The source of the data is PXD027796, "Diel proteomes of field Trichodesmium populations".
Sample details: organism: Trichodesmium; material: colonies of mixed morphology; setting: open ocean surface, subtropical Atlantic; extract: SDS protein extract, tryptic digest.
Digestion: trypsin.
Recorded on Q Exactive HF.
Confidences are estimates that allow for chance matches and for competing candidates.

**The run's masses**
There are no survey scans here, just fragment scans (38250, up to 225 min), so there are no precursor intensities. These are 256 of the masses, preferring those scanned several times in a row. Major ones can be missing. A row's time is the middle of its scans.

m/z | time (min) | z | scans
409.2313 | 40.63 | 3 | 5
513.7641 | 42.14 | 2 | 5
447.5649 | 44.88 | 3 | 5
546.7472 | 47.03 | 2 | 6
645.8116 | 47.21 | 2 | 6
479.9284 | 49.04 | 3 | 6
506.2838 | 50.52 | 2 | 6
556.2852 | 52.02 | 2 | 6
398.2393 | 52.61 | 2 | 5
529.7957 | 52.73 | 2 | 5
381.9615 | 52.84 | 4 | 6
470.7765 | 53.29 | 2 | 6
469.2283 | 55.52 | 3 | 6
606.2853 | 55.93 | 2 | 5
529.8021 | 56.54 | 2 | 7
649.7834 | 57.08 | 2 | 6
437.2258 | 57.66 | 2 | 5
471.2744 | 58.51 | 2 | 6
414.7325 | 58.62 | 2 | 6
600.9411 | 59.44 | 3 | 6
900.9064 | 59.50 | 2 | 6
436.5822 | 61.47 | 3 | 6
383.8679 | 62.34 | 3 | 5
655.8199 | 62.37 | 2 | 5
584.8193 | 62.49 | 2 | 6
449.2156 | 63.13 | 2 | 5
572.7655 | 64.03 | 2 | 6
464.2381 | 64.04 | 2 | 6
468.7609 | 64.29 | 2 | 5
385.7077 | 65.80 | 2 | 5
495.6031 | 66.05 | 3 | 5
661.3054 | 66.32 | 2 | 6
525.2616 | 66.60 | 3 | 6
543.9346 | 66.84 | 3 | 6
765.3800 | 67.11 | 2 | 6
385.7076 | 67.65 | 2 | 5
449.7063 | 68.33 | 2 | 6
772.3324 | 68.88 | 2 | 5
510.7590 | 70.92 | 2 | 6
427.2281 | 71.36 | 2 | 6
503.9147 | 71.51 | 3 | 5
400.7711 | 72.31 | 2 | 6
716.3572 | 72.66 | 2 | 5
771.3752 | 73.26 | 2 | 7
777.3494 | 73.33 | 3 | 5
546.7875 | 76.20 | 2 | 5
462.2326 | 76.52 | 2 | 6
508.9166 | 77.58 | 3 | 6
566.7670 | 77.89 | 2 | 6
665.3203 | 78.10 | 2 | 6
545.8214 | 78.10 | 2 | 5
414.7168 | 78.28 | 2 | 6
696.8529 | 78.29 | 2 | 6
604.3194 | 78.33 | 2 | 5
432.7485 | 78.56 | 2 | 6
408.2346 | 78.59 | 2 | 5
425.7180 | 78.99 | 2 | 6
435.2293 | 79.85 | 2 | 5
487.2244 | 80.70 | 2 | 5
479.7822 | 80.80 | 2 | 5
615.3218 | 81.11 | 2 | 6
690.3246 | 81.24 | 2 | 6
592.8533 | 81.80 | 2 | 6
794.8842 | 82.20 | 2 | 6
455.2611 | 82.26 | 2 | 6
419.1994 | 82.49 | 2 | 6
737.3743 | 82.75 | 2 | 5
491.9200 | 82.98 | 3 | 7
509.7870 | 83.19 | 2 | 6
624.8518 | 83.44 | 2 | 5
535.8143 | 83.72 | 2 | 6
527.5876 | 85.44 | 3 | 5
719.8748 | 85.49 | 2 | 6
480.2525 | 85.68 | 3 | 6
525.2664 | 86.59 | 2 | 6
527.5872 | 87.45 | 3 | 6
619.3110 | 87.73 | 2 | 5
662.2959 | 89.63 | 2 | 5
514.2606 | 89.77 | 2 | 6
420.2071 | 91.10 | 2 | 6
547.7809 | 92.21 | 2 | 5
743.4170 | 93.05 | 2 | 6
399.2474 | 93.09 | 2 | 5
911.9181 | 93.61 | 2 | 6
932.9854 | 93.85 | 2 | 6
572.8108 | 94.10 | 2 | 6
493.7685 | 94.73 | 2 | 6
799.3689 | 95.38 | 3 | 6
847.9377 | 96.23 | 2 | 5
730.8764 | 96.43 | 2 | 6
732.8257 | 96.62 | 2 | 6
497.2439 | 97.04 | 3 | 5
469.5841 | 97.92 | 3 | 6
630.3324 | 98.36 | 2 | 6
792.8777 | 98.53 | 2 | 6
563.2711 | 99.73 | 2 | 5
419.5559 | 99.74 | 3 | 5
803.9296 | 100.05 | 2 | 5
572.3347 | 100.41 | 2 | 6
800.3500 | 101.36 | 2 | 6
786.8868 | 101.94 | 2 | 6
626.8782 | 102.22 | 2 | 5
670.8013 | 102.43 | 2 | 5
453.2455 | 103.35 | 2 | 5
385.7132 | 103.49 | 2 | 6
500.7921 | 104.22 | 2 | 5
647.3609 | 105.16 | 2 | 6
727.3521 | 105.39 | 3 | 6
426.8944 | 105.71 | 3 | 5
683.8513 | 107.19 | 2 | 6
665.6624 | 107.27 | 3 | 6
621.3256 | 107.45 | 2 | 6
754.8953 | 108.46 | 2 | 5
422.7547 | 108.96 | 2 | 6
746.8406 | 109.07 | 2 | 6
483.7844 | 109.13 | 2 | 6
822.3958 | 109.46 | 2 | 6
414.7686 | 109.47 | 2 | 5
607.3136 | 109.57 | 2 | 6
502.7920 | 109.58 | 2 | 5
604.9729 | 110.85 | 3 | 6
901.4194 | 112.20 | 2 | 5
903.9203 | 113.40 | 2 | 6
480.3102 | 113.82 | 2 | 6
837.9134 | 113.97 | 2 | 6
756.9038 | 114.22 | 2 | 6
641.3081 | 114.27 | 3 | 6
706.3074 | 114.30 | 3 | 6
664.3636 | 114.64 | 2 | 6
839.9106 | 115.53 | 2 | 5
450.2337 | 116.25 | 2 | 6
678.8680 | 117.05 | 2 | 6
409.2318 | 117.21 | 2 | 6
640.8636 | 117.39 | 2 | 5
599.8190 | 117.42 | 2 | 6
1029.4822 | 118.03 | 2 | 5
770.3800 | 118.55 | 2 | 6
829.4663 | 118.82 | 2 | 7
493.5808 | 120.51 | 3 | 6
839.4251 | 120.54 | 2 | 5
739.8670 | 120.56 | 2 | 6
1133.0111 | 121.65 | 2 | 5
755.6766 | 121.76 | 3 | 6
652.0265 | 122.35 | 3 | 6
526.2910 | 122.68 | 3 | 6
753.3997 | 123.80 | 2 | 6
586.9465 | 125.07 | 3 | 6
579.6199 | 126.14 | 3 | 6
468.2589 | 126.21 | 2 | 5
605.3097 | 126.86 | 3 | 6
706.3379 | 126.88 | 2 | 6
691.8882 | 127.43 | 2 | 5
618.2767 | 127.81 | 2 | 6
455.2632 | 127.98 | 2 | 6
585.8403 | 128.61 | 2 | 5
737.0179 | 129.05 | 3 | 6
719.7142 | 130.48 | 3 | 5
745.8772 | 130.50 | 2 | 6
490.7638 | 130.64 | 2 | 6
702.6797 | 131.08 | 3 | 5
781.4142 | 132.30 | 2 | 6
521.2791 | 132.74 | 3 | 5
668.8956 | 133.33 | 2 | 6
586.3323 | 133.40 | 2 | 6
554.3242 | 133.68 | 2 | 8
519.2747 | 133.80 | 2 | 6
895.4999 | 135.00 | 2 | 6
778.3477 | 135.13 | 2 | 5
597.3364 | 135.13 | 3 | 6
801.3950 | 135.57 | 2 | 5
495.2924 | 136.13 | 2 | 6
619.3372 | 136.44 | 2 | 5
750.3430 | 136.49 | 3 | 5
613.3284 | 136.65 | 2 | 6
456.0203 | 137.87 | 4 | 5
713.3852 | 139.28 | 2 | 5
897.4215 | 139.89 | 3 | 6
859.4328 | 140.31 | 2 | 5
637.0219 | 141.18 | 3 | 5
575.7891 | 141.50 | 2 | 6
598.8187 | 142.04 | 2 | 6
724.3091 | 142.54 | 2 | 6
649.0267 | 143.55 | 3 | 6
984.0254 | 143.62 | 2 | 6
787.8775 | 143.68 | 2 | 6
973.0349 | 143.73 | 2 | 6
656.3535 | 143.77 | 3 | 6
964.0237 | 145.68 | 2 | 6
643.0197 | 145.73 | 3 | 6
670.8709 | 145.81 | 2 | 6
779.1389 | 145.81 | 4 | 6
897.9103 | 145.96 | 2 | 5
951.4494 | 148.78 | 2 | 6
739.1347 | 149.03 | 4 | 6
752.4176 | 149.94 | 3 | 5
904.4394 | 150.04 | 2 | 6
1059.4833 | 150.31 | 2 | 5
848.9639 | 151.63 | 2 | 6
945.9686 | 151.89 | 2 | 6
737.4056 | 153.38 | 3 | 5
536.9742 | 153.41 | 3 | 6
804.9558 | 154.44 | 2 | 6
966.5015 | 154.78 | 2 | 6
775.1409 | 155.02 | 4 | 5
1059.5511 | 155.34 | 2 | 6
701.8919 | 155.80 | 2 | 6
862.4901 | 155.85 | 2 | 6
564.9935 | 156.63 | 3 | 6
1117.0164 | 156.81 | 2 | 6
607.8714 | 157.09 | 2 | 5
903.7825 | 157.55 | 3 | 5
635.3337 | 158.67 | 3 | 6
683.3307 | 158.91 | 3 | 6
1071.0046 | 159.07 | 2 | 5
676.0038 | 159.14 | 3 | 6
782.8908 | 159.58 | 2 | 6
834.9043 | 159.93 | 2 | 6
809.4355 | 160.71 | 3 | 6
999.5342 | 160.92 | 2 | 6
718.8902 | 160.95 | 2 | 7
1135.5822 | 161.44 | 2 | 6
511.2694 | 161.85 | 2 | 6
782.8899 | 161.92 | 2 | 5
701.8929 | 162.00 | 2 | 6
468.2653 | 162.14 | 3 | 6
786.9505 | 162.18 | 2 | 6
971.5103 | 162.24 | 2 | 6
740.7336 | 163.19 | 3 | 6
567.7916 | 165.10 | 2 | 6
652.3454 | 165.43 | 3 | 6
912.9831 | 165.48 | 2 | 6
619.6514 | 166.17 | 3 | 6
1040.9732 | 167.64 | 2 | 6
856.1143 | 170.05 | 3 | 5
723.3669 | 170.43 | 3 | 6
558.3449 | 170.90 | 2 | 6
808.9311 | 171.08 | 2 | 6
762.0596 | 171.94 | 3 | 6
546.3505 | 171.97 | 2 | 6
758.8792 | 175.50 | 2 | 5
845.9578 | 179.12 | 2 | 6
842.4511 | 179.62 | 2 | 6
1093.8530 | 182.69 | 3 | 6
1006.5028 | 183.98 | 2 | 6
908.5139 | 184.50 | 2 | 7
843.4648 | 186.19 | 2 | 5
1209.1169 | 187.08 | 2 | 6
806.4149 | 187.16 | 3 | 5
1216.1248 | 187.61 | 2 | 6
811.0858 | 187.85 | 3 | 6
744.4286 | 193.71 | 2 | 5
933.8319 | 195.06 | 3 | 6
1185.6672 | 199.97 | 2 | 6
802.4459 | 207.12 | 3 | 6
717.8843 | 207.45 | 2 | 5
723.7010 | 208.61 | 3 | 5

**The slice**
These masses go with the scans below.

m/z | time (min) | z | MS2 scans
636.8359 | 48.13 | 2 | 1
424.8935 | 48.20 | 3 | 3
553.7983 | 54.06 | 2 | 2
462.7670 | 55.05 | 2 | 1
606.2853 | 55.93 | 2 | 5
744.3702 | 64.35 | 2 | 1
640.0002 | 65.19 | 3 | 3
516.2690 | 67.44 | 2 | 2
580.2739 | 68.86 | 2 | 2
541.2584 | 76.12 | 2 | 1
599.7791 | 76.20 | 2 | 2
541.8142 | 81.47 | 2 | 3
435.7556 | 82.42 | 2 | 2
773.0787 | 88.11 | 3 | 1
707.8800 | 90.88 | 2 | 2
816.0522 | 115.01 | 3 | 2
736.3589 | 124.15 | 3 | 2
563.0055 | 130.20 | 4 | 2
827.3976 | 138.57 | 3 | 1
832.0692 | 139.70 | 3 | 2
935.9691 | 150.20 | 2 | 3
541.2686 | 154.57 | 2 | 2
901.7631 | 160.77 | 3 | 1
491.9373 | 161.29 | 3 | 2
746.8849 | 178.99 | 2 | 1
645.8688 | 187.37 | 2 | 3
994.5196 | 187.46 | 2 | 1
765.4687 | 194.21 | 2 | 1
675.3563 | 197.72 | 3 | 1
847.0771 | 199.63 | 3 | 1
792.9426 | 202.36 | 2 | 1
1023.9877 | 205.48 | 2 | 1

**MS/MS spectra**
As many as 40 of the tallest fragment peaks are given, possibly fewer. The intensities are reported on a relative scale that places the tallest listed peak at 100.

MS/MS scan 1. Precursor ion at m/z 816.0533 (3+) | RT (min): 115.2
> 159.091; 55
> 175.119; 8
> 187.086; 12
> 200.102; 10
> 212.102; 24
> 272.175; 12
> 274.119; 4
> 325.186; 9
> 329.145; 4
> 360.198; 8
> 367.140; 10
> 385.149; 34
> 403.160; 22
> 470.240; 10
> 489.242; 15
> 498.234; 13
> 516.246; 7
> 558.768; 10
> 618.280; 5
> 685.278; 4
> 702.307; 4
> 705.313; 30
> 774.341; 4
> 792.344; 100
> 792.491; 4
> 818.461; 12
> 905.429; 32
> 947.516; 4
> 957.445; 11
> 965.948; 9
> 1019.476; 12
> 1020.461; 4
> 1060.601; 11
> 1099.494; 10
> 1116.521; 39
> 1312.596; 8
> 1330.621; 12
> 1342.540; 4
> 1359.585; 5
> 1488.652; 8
Matches:
* ESWILSNKEENPNISSEENAR - near certain
Fragment assignments:
imm. W	159.091
y1	175.119
int. NP	212.102
int. SW	274.119
int. PNI	325.186
y3	360.198
b3-H2O	385.149
b3	403.160
y4	489.242
b4-H2O	498.234
b4	516.246
y10++	558.768
y5	618.280
y6	705.313
y7-H2O	774.341
y7	792.344
y8	905.429
y17-NH3++	957.445
y17++	965.948
y9	1019.476
y10-NH3	1099.494
y10	1116.521
b11-H2O	1312.596
b11	1330.621
y13	1488.652

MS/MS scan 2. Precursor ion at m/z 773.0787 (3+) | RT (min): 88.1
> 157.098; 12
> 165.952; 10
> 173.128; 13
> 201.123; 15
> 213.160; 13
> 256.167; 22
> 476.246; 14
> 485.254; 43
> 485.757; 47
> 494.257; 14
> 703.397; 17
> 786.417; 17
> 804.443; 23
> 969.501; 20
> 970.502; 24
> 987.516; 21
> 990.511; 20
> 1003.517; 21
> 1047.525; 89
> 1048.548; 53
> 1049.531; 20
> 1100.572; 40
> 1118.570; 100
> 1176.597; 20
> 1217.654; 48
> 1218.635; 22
Matches: none found

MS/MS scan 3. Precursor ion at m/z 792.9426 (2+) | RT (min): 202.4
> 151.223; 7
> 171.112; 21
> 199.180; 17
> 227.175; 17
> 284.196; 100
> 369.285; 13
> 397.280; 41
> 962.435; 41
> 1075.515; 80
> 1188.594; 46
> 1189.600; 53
Matches:
* GILLILDEVQAGMGR - very likely
Fragment assignments:
b2	171.112
int. IL-CO	199.180
int. IL	227.175
b3	284.196
a4	369.285
b4	397.280
y9	962.435
y10	1075.515
y11	1188.594
y11 iso1	1189.600

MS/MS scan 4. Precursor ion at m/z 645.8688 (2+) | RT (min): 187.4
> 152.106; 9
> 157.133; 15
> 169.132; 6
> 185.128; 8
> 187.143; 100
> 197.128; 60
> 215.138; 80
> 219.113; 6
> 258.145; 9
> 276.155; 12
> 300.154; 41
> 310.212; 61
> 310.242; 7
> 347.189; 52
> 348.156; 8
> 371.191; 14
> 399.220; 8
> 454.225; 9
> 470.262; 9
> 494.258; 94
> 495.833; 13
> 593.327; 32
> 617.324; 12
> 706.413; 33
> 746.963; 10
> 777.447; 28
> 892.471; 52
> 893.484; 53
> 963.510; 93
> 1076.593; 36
Matches:
* LTLADALVFAEK - near certain
Fragment assignments:
int. LA-CO	157.133
int. LA	185.128
a2	187.143
b2-H2O	197.128
b2	215.138
int. FA	219.113
y2-H2O	258.145
y2	276.155
int. LAD	300.154
b3-H2O	310.212
y3	347.189
int. FAE	348.156
int. LADA	371.191
int. DALV	399.220
y4	494.258
y5	593.327
y6	706.413
y7	777.447
y8	892.471
y9	963.510
y10	1076.593

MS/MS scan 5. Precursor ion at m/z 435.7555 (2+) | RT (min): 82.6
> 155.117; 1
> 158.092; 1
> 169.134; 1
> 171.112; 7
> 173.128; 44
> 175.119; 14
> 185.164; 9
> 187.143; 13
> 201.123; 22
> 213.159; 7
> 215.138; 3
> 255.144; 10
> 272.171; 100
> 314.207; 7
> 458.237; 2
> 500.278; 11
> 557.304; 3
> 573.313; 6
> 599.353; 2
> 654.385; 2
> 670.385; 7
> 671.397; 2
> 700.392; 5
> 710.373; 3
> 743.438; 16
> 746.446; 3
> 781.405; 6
Matches:
* SLLVADPR - likely
Fragment assignments:
y1-NH3	158.092
int. VA	171.112
a2	173.128
y1	175.119
int. LV-CO	185.164
b2	201.123
int. LV	213.159
y2-NH3	255.144
y2	272.171
b3	314.207
y4	458.237
y5	557.304
y6	670.385

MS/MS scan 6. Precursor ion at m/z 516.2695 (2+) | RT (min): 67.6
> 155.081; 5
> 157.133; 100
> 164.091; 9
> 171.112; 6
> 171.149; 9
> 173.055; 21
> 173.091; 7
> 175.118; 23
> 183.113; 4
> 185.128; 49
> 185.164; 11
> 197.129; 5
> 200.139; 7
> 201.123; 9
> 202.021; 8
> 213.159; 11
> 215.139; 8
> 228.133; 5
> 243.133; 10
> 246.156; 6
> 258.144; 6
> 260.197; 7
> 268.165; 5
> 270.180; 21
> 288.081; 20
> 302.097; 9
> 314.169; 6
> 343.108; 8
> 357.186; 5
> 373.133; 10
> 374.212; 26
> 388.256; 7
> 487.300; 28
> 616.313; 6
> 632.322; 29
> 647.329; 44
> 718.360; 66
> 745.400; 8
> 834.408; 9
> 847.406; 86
Matches:
* ALEAC(cam)IQAR - near certain
Fragment assignments:
a2	157.133
y1	175.118
b2	185.128
int. LE-CO	215.139
int. LE	243.133
y2	246.156
b3	314.169
y3-NH3	357.186
y3	374.212
y4	487.300
y5	647.329
y6	718.360
y7	847.406

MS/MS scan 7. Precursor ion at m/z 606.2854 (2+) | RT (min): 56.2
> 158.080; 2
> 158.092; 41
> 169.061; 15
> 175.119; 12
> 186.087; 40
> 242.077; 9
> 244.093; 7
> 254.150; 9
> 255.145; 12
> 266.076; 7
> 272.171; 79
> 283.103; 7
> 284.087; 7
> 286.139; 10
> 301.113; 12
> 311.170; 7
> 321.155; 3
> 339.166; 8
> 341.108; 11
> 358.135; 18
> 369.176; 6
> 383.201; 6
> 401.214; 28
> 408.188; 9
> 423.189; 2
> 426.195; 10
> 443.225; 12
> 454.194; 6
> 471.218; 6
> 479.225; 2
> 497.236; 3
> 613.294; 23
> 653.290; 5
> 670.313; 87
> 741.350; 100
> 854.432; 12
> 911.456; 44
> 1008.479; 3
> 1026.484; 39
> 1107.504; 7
Matches:
* NADGLAGPDEPR - near certain
Fragment assignments:
a2	158.092
b2-NH3	169.061
y1	175.119
b2	186.087
int. ADG	244.093
y2-NH3	255.145
y2	272.171
b3-H2O	283.103
b3-NH3	284.087
int. DGL	286.139
b3	301.113
b4-NH3	341.108
b4	358.135
y3-H2O	383.201
y3	401.214
a5	443.225
b5-NH3	454.194
b5	471.218
y5	613.294
y6-NH3	653.290
y6	670.313
y7	741.350
y8	854.432
y9	911.456
y10-H2O	1008.479
y10	1026.484

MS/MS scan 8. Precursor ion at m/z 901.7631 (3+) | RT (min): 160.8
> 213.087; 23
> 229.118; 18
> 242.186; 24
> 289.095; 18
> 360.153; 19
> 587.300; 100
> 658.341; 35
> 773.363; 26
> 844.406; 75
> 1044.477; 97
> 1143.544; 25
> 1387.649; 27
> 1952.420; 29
Matches: no reliable match

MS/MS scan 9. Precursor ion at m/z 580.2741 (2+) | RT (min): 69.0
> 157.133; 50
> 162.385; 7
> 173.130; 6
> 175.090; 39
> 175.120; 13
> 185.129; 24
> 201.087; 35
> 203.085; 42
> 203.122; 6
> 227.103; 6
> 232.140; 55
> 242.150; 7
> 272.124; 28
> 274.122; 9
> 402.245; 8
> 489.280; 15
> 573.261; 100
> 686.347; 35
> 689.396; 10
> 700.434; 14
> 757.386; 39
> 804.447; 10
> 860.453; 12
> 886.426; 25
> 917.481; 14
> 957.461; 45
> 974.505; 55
Matches: not identified

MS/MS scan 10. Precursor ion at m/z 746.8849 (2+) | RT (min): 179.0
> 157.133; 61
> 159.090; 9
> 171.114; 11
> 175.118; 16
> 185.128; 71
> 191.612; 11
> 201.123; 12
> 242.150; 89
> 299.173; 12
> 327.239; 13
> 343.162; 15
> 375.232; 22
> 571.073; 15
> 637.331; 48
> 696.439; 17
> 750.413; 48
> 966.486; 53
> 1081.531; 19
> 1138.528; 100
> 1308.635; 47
Matches:
* ALGLGDSEIFDSLR - near certain
Fragment assignments:
a2	157.133
int. LG	171.114
y1	175.118
b2	185.128
int. SL	201.123
b3	242.150
int. GLGD	343.162
y3	375.232
y5	637.331
y6	750.413
y8	966.486
y9	1081.531
y10	1138.528
y12	1308.635

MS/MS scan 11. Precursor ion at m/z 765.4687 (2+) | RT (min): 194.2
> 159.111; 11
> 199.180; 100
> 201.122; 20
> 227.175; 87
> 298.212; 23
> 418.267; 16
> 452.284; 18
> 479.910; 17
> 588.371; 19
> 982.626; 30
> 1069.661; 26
Matches:
* LIAYSPLALGILTGK - very likely
Fragment assignments:
a2	199.180
b2	227.175
b3	298.212
y4	418.267
int. PLALG	452.284
y6	588.371
y10	982.626
y11	1069.661

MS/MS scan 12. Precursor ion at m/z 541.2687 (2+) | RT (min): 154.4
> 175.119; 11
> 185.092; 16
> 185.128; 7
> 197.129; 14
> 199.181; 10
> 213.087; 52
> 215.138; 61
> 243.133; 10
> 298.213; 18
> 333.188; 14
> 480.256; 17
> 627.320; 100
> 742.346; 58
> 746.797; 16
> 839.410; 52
Matches:
* ELPDFFSAR - near certain
Fragment assignments:
y1	175.119
int. PD-CO	185.092
int. PD	213.087
a2	215.138
b2	243.133
y3	333.188
y4	480.256
y5	627.320
y6	742.346
y7	839.410

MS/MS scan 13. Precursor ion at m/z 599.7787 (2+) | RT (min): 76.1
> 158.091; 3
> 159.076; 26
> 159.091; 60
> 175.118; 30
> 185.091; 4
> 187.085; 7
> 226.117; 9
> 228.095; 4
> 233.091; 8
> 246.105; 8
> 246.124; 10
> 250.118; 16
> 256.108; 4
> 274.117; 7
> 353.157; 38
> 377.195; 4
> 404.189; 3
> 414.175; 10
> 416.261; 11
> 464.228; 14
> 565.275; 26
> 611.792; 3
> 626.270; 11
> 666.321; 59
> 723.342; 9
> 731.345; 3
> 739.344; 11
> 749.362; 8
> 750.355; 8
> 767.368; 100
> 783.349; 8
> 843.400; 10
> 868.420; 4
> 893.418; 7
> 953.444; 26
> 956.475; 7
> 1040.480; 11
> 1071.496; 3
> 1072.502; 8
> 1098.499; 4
Matches:
* TGSWTTTSAMR - near certain
Fragment assignments:
y1-NH3	158.091
b2	159.076
imm. W	159.091
y1	175.118
b3-H2O	228.095
b3	246.105
int. SW-CO	246.124
int. SW-H2O	256.108
int. SW	274.117
y3	377.195
b4-H2O	414.175
y4	464.228
y5	565.275
y6	666.321
y7-H2O	749.362
y7	767.368
y8	953.444
y9	1040.480

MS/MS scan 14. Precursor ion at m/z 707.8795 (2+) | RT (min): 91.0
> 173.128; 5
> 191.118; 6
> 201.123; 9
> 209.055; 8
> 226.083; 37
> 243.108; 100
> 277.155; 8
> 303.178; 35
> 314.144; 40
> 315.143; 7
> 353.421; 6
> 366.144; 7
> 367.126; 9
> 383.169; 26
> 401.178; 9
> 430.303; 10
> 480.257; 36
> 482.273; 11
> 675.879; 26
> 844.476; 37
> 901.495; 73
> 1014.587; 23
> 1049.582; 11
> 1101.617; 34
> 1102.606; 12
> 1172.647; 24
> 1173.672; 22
Matches:
* NQASLGPSTEAIVK - very likely
Fragment assignments:
int. SL-CO	173.128
int. SL	201.123
b2-NH3	226.083
b2	243.108
b3	314.144
b4-H2O	383.169
b4	401.178
y4	430.303
y8	844.476
y9	901.495
y10	1014.587
y11	1101.617
y12	1172.647

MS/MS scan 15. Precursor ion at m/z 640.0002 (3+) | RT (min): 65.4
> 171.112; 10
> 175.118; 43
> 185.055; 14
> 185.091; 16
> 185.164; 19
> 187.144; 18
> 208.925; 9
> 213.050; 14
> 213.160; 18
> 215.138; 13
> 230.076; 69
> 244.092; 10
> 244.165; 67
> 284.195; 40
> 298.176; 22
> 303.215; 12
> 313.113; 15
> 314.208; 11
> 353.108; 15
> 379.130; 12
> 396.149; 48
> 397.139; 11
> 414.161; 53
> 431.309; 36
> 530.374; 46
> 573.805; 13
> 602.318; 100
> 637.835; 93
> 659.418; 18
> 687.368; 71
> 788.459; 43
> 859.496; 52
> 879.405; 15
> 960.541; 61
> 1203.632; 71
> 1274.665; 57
Matches: unidentified

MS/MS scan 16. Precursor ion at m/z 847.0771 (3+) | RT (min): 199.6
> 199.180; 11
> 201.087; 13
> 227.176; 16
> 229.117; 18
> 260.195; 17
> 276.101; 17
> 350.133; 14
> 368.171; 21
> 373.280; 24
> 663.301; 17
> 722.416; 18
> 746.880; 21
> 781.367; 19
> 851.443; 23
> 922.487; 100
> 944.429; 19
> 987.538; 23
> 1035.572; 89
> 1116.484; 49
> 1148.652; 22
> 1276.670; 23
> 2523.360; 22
Matches:
* MVHNGIEYGDM(ox)QLIAEAYDLLK - very likely
* MVHNGIEYGDM(ox)QLIAEAYDILK - long shot
Leucine and isoleucine cannot be told apart here.
Fragment assignments for the leading candidate:
int. LI-CO	199.180
int. AE	201.087
int. LI	227.176
int. DL	229.117
y2	260.195
int. M(ox)Q	276.101
int. EYG	350.133
b3	368.171
y3	373.280
y6	722.416
b7	781.367
y7	851.443
y8	922.487
b8	944.429
y9	1035.572
b10	1116.484
y10	1148.652

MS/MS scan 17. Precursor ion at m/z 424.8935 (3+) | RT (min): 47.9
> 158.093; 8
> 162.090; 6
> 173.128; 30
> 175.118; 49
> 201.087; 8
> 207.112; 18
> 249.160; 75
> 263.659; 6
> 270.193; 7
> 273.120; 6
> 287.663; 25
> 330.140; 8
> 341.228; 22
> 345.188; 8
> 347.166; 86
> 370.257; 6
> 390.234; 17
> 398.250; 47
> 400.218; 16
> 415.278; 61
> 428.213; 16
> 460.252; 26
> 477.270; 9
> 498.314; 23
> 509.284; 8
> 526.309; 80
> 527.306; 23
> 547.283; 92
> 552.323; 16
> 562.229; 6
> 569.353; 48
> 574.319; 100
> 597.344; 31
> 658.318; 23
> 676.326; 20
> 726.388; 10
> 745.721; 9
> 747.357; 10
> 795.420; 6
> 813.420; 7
Matches:
* RLAGQAESLGDR - near certain
Fragment assignments:
y1-NH3	158.093
y1	175.118
int. AE	201.087
b5++	263.659
b2	270.193
y2-NH3	273.120
y3-NH3	330.140
b3	341.228
y3	347.166
a4	370.257
b4	398.250
y4	460.252
a5	498.314
b5-NH3	509.284
b5	526.309
y5	547.283
a6	569.353
b6	597.344
y6-H2O	658.318
y6	676.326
b7	726.388
y7	747.357
b8	813.420

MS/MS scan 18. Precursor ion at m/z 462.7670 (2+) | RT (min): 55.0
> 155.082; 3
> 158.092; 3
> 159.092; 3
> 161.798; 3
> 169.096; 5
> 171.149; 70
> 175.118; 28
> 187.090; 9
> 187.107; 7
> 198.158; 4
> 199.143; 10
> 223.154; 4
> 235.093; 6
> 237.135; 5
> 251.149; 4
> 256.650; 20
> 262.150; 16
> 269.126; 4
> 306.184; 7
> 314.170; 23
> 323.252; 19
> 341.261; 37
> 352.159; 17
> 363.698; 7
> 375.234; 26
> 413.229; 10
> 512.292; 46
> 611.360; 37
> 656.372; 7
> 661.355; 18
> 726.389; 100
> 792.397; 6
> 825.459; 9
Matches:
* VVDVHISR - near certain
Fragment assignments:
y1-NH3	158.092
a2	171.149
y1	175.118
b2	199.143
int. HI-CO	223.154
int. VH	237.135
int. HI	251.149
y4++	256.650
y2	262.150
y5++	306.184
b3	314.170
int. DVH	352.159
y6++	363.698
y3	375.234
y7++	413.229
y4	512.292
y5	611.360
y6	726.389
y7	825.459

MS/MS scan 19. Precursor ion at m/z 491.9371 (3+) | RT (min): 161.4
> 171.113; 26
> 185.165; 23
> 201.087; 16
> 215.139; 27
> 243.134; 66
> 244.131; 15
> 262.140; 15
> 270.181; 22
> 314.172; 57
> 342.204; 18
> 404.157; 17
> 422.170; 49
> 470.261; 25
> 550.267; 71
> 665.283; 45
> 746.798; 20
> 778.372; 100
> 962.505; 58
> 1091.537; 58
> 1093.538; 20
Matches:
* IGVIEALLDKC(cam)DK - likely
* IGVLEALIDKC(cam)DK - long shot
Leucine and isoleucine cannot be told apart here.
Fragment assignments for the leading candidate:
b2	171.113
int. EA	201.087
int. IE-CO	215.139
int. IE	243.134
y2-H2O	244.131
y2	262.140
b3	270.181
int. IEA	314.172
int. VIE	342.204
y3-H2O	404.157
y3	422.170
y4	550.267
y5	665.283
y6	778.372
y8	962.505
y9	1091.537

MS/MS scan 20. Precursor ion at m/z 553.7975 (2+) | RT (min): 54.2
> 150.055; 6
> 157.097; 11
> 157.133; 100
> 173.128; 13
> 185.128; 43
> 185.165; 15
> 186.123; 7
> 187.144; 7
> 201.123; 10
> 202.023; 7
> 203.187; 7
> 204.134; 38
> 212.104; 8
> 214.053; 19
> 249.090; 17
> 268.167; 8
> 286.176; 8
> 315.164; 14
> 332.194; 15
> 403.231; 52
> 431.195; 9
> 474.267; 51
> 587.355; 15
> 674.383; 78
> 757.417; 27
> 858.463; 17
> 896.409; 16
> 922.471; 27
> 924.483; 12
Matches:
* AITM(ox)SLAAQGK - near certain
Fragment assignments:
a2	157.133
int. SL-CO	173.128
b2	185.128
y2-H2O	186.123
int. SL	201.123
y2	204.134
int. TM(ox)	249.090
b3-H2O	268.167
b3	286.176
y3-NH3	315.164
y3	332.194
y4	403.231
y5	474.267
y6	587.355
y7	674.383
y8-CH4SO	757.417
y9-CH4SO	858.463
y9	922.471

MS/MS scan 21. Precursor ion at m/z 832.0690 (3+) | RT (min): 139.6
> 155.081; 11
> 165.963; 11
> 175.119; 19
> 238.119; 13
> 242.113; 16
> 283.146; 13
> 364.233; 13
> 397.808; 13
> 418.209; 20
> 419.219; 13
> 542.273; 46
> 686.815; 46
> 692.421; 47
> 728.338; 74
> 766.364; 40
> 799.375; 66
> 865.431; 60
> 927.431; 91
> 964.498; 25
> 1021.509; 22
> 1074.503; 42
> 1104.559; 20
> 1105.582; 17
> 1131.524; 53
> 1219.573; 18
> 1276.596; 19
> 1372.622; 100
Matches:
* LLHNC(pam)NVVGTPGSGFGAAGEGYFR - likely
Fragment assignments:
int. PG	155.081
y1	175.119
int. PGS	242.113
b3	364.233
y4	542.273
y14++	686.815
y6	728.338
b6	766.364
y7	799.375
b7	865.431
y9	927.431
b8	964.498
b9	1021.509
y10	1074.503
b10-H2O	1104.559
y11	1131.524
y14	1372.622

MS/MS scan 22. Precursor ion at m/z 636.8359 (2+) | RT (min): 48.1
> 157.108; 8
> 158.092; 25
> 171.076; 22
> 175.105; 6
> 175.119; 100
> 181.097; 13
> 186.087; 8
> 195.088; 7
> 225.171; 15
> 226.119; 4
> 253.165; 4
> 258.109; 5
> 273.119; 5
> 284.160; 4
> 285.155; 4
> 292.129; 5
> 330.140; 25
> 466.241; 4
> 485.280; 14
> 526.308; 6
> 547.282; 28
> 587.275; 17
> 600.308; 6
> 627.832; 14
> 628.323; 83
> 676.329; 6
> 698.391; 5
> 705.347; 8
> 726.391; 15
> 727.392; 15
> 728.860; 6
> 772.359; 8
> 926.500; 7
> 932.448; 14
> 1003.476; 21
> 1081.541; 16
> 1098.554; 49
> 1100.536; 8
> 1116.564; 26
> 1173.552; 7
Same neutral mass as scan 17, at another charge and at about the same time. The peaks in common include scan 17's b5, b7, y1, y5 and y6.
Matches:
* RLAGQAESLGDR - near certain
Fragment assignments:
y1-H2O	157.108
y1-NH3	158.092
y1	175.119
int. GQ	186.087
b2-NH3	253.165
y2-NH3	273.119
y3-NH3	330.140
b5	526.308
y5	547.282
precursor-H2O++	627.832
precursor-NH3++	628.323
y6	676.329
a7	698.391
b7	726.391
b9	926.500
y9	932.448
y10	1003.476
b11-NH3	1081.541
b11	1098.554
y11	1116.564

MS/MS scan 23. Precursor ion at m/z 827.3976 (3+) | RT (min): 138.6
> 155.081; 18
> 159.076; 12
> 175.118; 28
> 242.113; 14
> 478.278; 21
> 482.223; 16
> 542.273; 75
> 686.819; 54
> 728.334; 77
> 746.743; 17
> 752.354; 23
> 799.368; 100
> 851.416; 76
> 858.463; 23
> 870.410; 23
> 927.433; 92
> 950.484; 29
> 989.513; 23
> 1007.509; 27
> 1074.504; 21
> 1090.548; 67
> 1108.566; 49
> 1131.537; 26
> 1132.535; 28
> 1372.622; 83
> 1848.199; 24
Matches:
* LLHNC(cam)NVVGTPGSGFGAAGEGYFR - near certain
Fragment assignments:
int. PG	155.081
int. GT	159.076
y1	175.118
int. PGS	242.113
b4	478.278
y4	542.273
y14++	686.819
y6	728.334
b6	752.354
y7	799.368
b7	851.416
y8	870.410
y9	927.433
b8	950.484
b9-H2O	989.513
b9	1007.509
y10	1074.504
b10-H2O	1090.548
b10	1108.566
y11	1131.537
y11 iso1	1132.535
y14	1372.622

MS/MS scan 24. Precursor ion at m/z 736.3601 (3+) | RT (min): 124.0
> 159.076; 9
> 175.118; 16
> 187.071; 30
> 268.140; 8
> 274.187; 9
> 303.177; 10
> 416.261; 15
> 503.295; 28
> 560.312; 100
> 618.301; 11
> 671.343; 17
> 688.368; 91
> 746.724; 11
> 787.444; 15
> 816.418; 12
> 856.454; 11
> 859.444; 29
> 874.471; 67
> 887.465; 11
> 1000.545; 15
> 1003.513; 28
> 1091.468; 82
Matches:
* DAAGRFPSSSDLESVQGSIQR - near certain
Fragment assignments:
a2	159.076
y1	175.118
b2	187.071
y2	303.177
y3	416.261
y4	503.295
y5	560.312
b6	618.301
y6-NH3	671.343
y6	688.368
y7	787.444
y8-H2O	856.454
y8	874.471
y9	1003.513
b11	1091.468

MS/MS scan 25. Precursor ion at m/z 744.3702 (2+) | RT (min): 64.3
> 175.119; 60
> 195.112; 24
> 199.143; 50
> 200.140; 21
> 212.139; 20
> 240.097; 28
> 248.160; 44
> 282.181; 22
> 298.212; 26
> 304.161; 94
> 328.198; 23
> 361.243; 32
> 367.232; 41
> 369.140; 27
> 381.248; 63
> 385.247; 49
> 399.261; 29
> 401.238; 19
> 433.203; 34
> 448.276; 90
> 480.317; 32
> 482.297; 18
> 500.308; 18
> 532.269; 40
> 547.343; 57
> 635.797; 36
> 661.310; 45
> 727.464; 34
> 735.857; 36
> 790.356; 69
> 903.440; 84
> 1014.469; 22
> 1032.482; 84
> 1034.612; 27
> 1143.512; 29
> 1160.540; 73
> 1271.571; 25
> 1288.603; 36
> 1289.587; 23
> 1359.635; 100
Matches:
* KAQQELEEAE(me)E(me)R - toss-up
* KAQQELEE(me)AE(me)ER - long shot
* KAQQELE(me)E(me)AEER - long shot
Positional isomers that this scan does not fully resolve.
Fragment assignments for the leading candidate:
y1	175.119
b2	200.140
b3	328.198
y4	532.269
y10-H2O++	635.797
y5	661.310
precursor-NH3++	735.857
y6	790.356
y7	903.440
y8-H2O	1014.469
y8	1032.482
y9-NH3	1143.512
y9	1160.540
y10-NH3	1271.571
y10	1288.603
y11	1359.635

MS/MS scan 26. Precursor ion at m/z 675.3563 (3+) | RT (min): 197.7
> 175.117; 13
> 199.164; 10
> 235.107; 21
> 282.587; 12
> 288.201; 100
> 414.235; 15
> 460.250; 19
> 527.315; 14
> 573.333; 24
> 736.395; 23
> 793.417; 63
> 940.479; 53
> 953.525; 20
Matches:
* IKADVPLSEMFGYIGDLR - near certain
Fragment assignments:
y1	175.117
y2	288.201
int. KADV	414.235
y4	460.250
b5	527.315
y5	573.333
y6	736.395
y7	793.417
y8	940.479
b9	953.525

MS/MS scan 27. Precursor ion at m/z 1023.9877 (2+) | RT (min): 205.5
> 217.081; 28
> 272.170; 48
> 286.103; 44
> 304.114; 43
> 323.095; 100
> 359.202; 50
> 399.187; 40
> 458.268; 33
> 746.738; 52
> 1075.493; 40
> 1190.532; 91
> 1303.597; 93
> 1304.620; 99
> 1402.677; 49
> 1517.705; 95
Matches:
* SESLLDVIDEMNGWVSPR - very likely
Fragment assignments:
b2	217.081
y2	272.170
b3-H2O	286.103
b3	304.114
y3	359.202
b4-H2O	399.187
y4	458.268
y9	1075.493
y10	1190.532
y11	1303.597
y12	1402.677
y13	1517.705

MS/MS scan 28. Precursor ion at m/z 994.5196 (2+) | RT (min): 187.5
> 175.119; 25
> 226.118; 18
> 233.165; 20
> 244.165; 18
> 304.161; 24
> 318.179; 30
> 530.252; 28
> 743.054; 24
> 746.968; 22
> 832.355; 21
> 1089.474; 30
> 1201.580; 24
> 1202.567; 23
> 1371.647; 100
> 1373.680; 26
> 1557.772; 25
Matches:
* FLGLSVGLIQQGMNPEER - very likely
Fragment assignments:
y1	175.119
a2	233.165
y2	304.161
b3	318.179
y4	530.252
y7	832.355
y10	1201.580
y12	1371.647
y14	1557.772

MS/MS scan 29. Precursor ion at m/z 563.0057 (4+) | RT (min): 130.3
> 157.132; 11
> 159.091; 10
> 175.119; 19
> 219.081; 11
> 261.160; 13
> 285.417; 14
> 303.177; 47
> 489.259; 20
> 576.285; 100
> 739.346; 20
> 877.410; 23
Matches:
* DMVHISHGPVGC(cam)GYYSWAGR - very likely
Fragment assignments:
imm. W	159.091
y1	175.119
a2	219.081
y3	303.177
y4	489.259
y5	576.285
y6	739.346
b8	877.410

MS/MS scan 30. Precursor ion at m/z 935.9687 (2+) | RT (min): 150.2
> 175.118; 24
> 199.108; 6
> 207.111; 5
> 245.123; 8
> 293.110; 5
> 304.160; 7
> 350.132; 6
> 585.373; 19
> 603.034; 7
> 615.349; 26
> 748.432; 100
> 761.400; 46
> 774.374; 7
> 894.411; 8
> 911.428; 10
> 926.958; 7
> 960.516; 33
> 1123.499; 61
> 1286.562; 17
Matches:
* FEDLDIRPDYPLLSR + a sodium ion in place of a proton (+21.982 Da) (site open) - toss-up
Fragment assignments:
y1	175.118
y2-NH3	245.123
y5	585.373
y10++	615.349
y6	748.432
b7	911.428
precursor-H2O++	926.958
y8	960.516
b9	1123.499
b10	1286.562

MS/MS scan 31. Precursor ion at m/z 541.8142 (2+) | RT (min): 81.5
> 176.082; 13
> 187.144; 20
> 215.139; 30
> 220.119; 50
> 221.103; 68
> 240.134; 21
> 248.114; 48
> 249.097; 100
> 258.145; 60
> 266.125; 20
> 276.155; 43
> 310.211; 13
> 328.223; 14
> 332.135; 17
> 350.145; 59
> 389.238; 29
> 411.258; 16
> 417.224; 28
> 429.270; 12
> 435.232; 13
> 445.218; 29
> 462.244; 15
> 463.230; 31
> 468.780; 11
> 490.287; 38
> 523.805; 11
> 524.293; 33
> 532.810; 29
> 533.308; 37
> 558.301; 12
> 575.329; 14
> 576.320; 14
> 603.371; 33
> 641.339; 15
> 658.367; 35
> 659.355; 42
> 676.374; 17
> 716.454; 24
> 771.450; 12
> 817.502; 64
Matches:
* QHTLLTLEK - near certain
Fragment assignments:
int. TL-CO	187.144
int. TL	215.139
b2-H2O	248.114
b2-NH3	249.097
y2-H2O	258.145
b2	266.125
y2	276.155
int. TLL-H2O	310.211
int. TLL	328.223
b3-NH3	350.145
y3	389.238
int. TLLT	429.270
b4-H2O	462.244
b4-NH3	463.230
y8-H2O++	468.780
y4	490.287
precursor-H2O++	532.810
precursor-H2O++ iso1	533.308
b5-H2O	575.329
y5	603.371
b6-H2O	676.374
y6	716.454
y7	817.502

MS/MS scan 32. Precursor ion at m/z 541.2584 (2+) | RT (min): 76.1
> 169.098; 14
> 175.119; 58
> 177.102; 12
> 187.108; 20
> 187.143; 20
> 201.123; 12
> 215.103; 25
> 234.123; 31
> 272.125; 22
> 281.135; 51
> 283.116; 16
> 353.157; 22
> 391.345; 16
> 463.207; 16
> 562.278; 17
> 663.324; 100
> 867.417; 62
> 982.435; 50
Matches:
* VDGFTVC(cam)QR - near certain
Fragment assignments:
y1	175.119
a2	187.108
int. TV	201.123
b2	215.103
b3	272.125
y3	463.207
y4	562.278
y5	663.324
y7	867.417
y8	982.435

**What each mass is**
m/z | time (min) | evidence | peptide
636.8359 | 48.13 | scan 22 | RLAGQAESLGDR
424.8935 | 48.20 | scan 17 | RLAGQAESLGDR
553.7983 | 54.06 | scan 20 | AITM(ox)SLAAQGK
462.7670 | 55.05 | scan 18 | VVDVHISR
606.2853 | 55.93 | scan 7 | NADGLAGPDEPR
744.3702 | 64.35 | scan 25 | KAQQELEEAE(me)E(me)R (only a guess)
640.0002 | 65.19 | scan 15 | not assigned
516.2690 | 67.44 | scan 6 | ALEAC(cam)IQAR
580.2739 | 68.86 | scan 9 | not assigned
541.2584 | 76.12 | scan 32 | VDGFTVC(cam)QR
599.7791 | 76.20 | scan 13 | TGSWTTTSAMR
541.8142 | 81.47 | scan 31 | QHTLLTLEK
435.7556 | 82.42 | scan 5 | SLLVADPR (uncertain)
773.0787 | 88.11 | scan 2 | not assigned
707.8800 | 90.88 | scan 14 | NQASLGPSTEAIVK
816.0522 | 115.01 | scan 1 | ESWILSNKEENPNISSEENAR
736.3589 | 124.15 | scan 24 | DAAGRFPSSSDLESVQGSIQR
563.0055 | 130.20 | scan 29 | DMVHISHGPVGC(cam)GYYSWAGR
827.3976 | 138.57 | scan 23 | LLHNC(cam)NVVGTPGSGFGAAGEGYFR
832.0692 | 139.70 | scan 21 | LLHNC(pam)NVVGTPGSGFGAAGEGYFR (uncertain)
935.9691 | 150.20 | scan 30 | FEDLDIRPDYPLLSR plus a sodium ion in place of a proton (+21.982 Da), site not determined (only a guess)
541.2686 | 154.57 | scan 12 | ELPDFFSAR
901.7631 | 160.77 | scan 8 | not assigned
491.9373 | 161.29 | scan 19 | IGVIEALLDKC(cam)DK (I or L uncertain)
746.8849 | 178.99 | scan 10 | ALGLGDSEIFDSLR
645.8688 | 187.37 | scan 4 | LTLADALVFAEK
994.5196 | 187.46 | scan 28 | FLGLSVGLIQQGMNPEER
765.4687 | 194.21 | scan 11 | LIAYSPLALGILTGK
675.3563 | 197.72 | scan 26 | IKADVPLSEMFGYIGDLR
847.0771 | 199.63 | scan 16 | MVHNGIEYGDM(ox)QLIAEAYDLLK
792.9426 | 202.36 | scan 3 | GILLILDEVQAGMGR
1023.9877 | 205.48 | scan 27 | SESLLDVIDEMNGWVSPR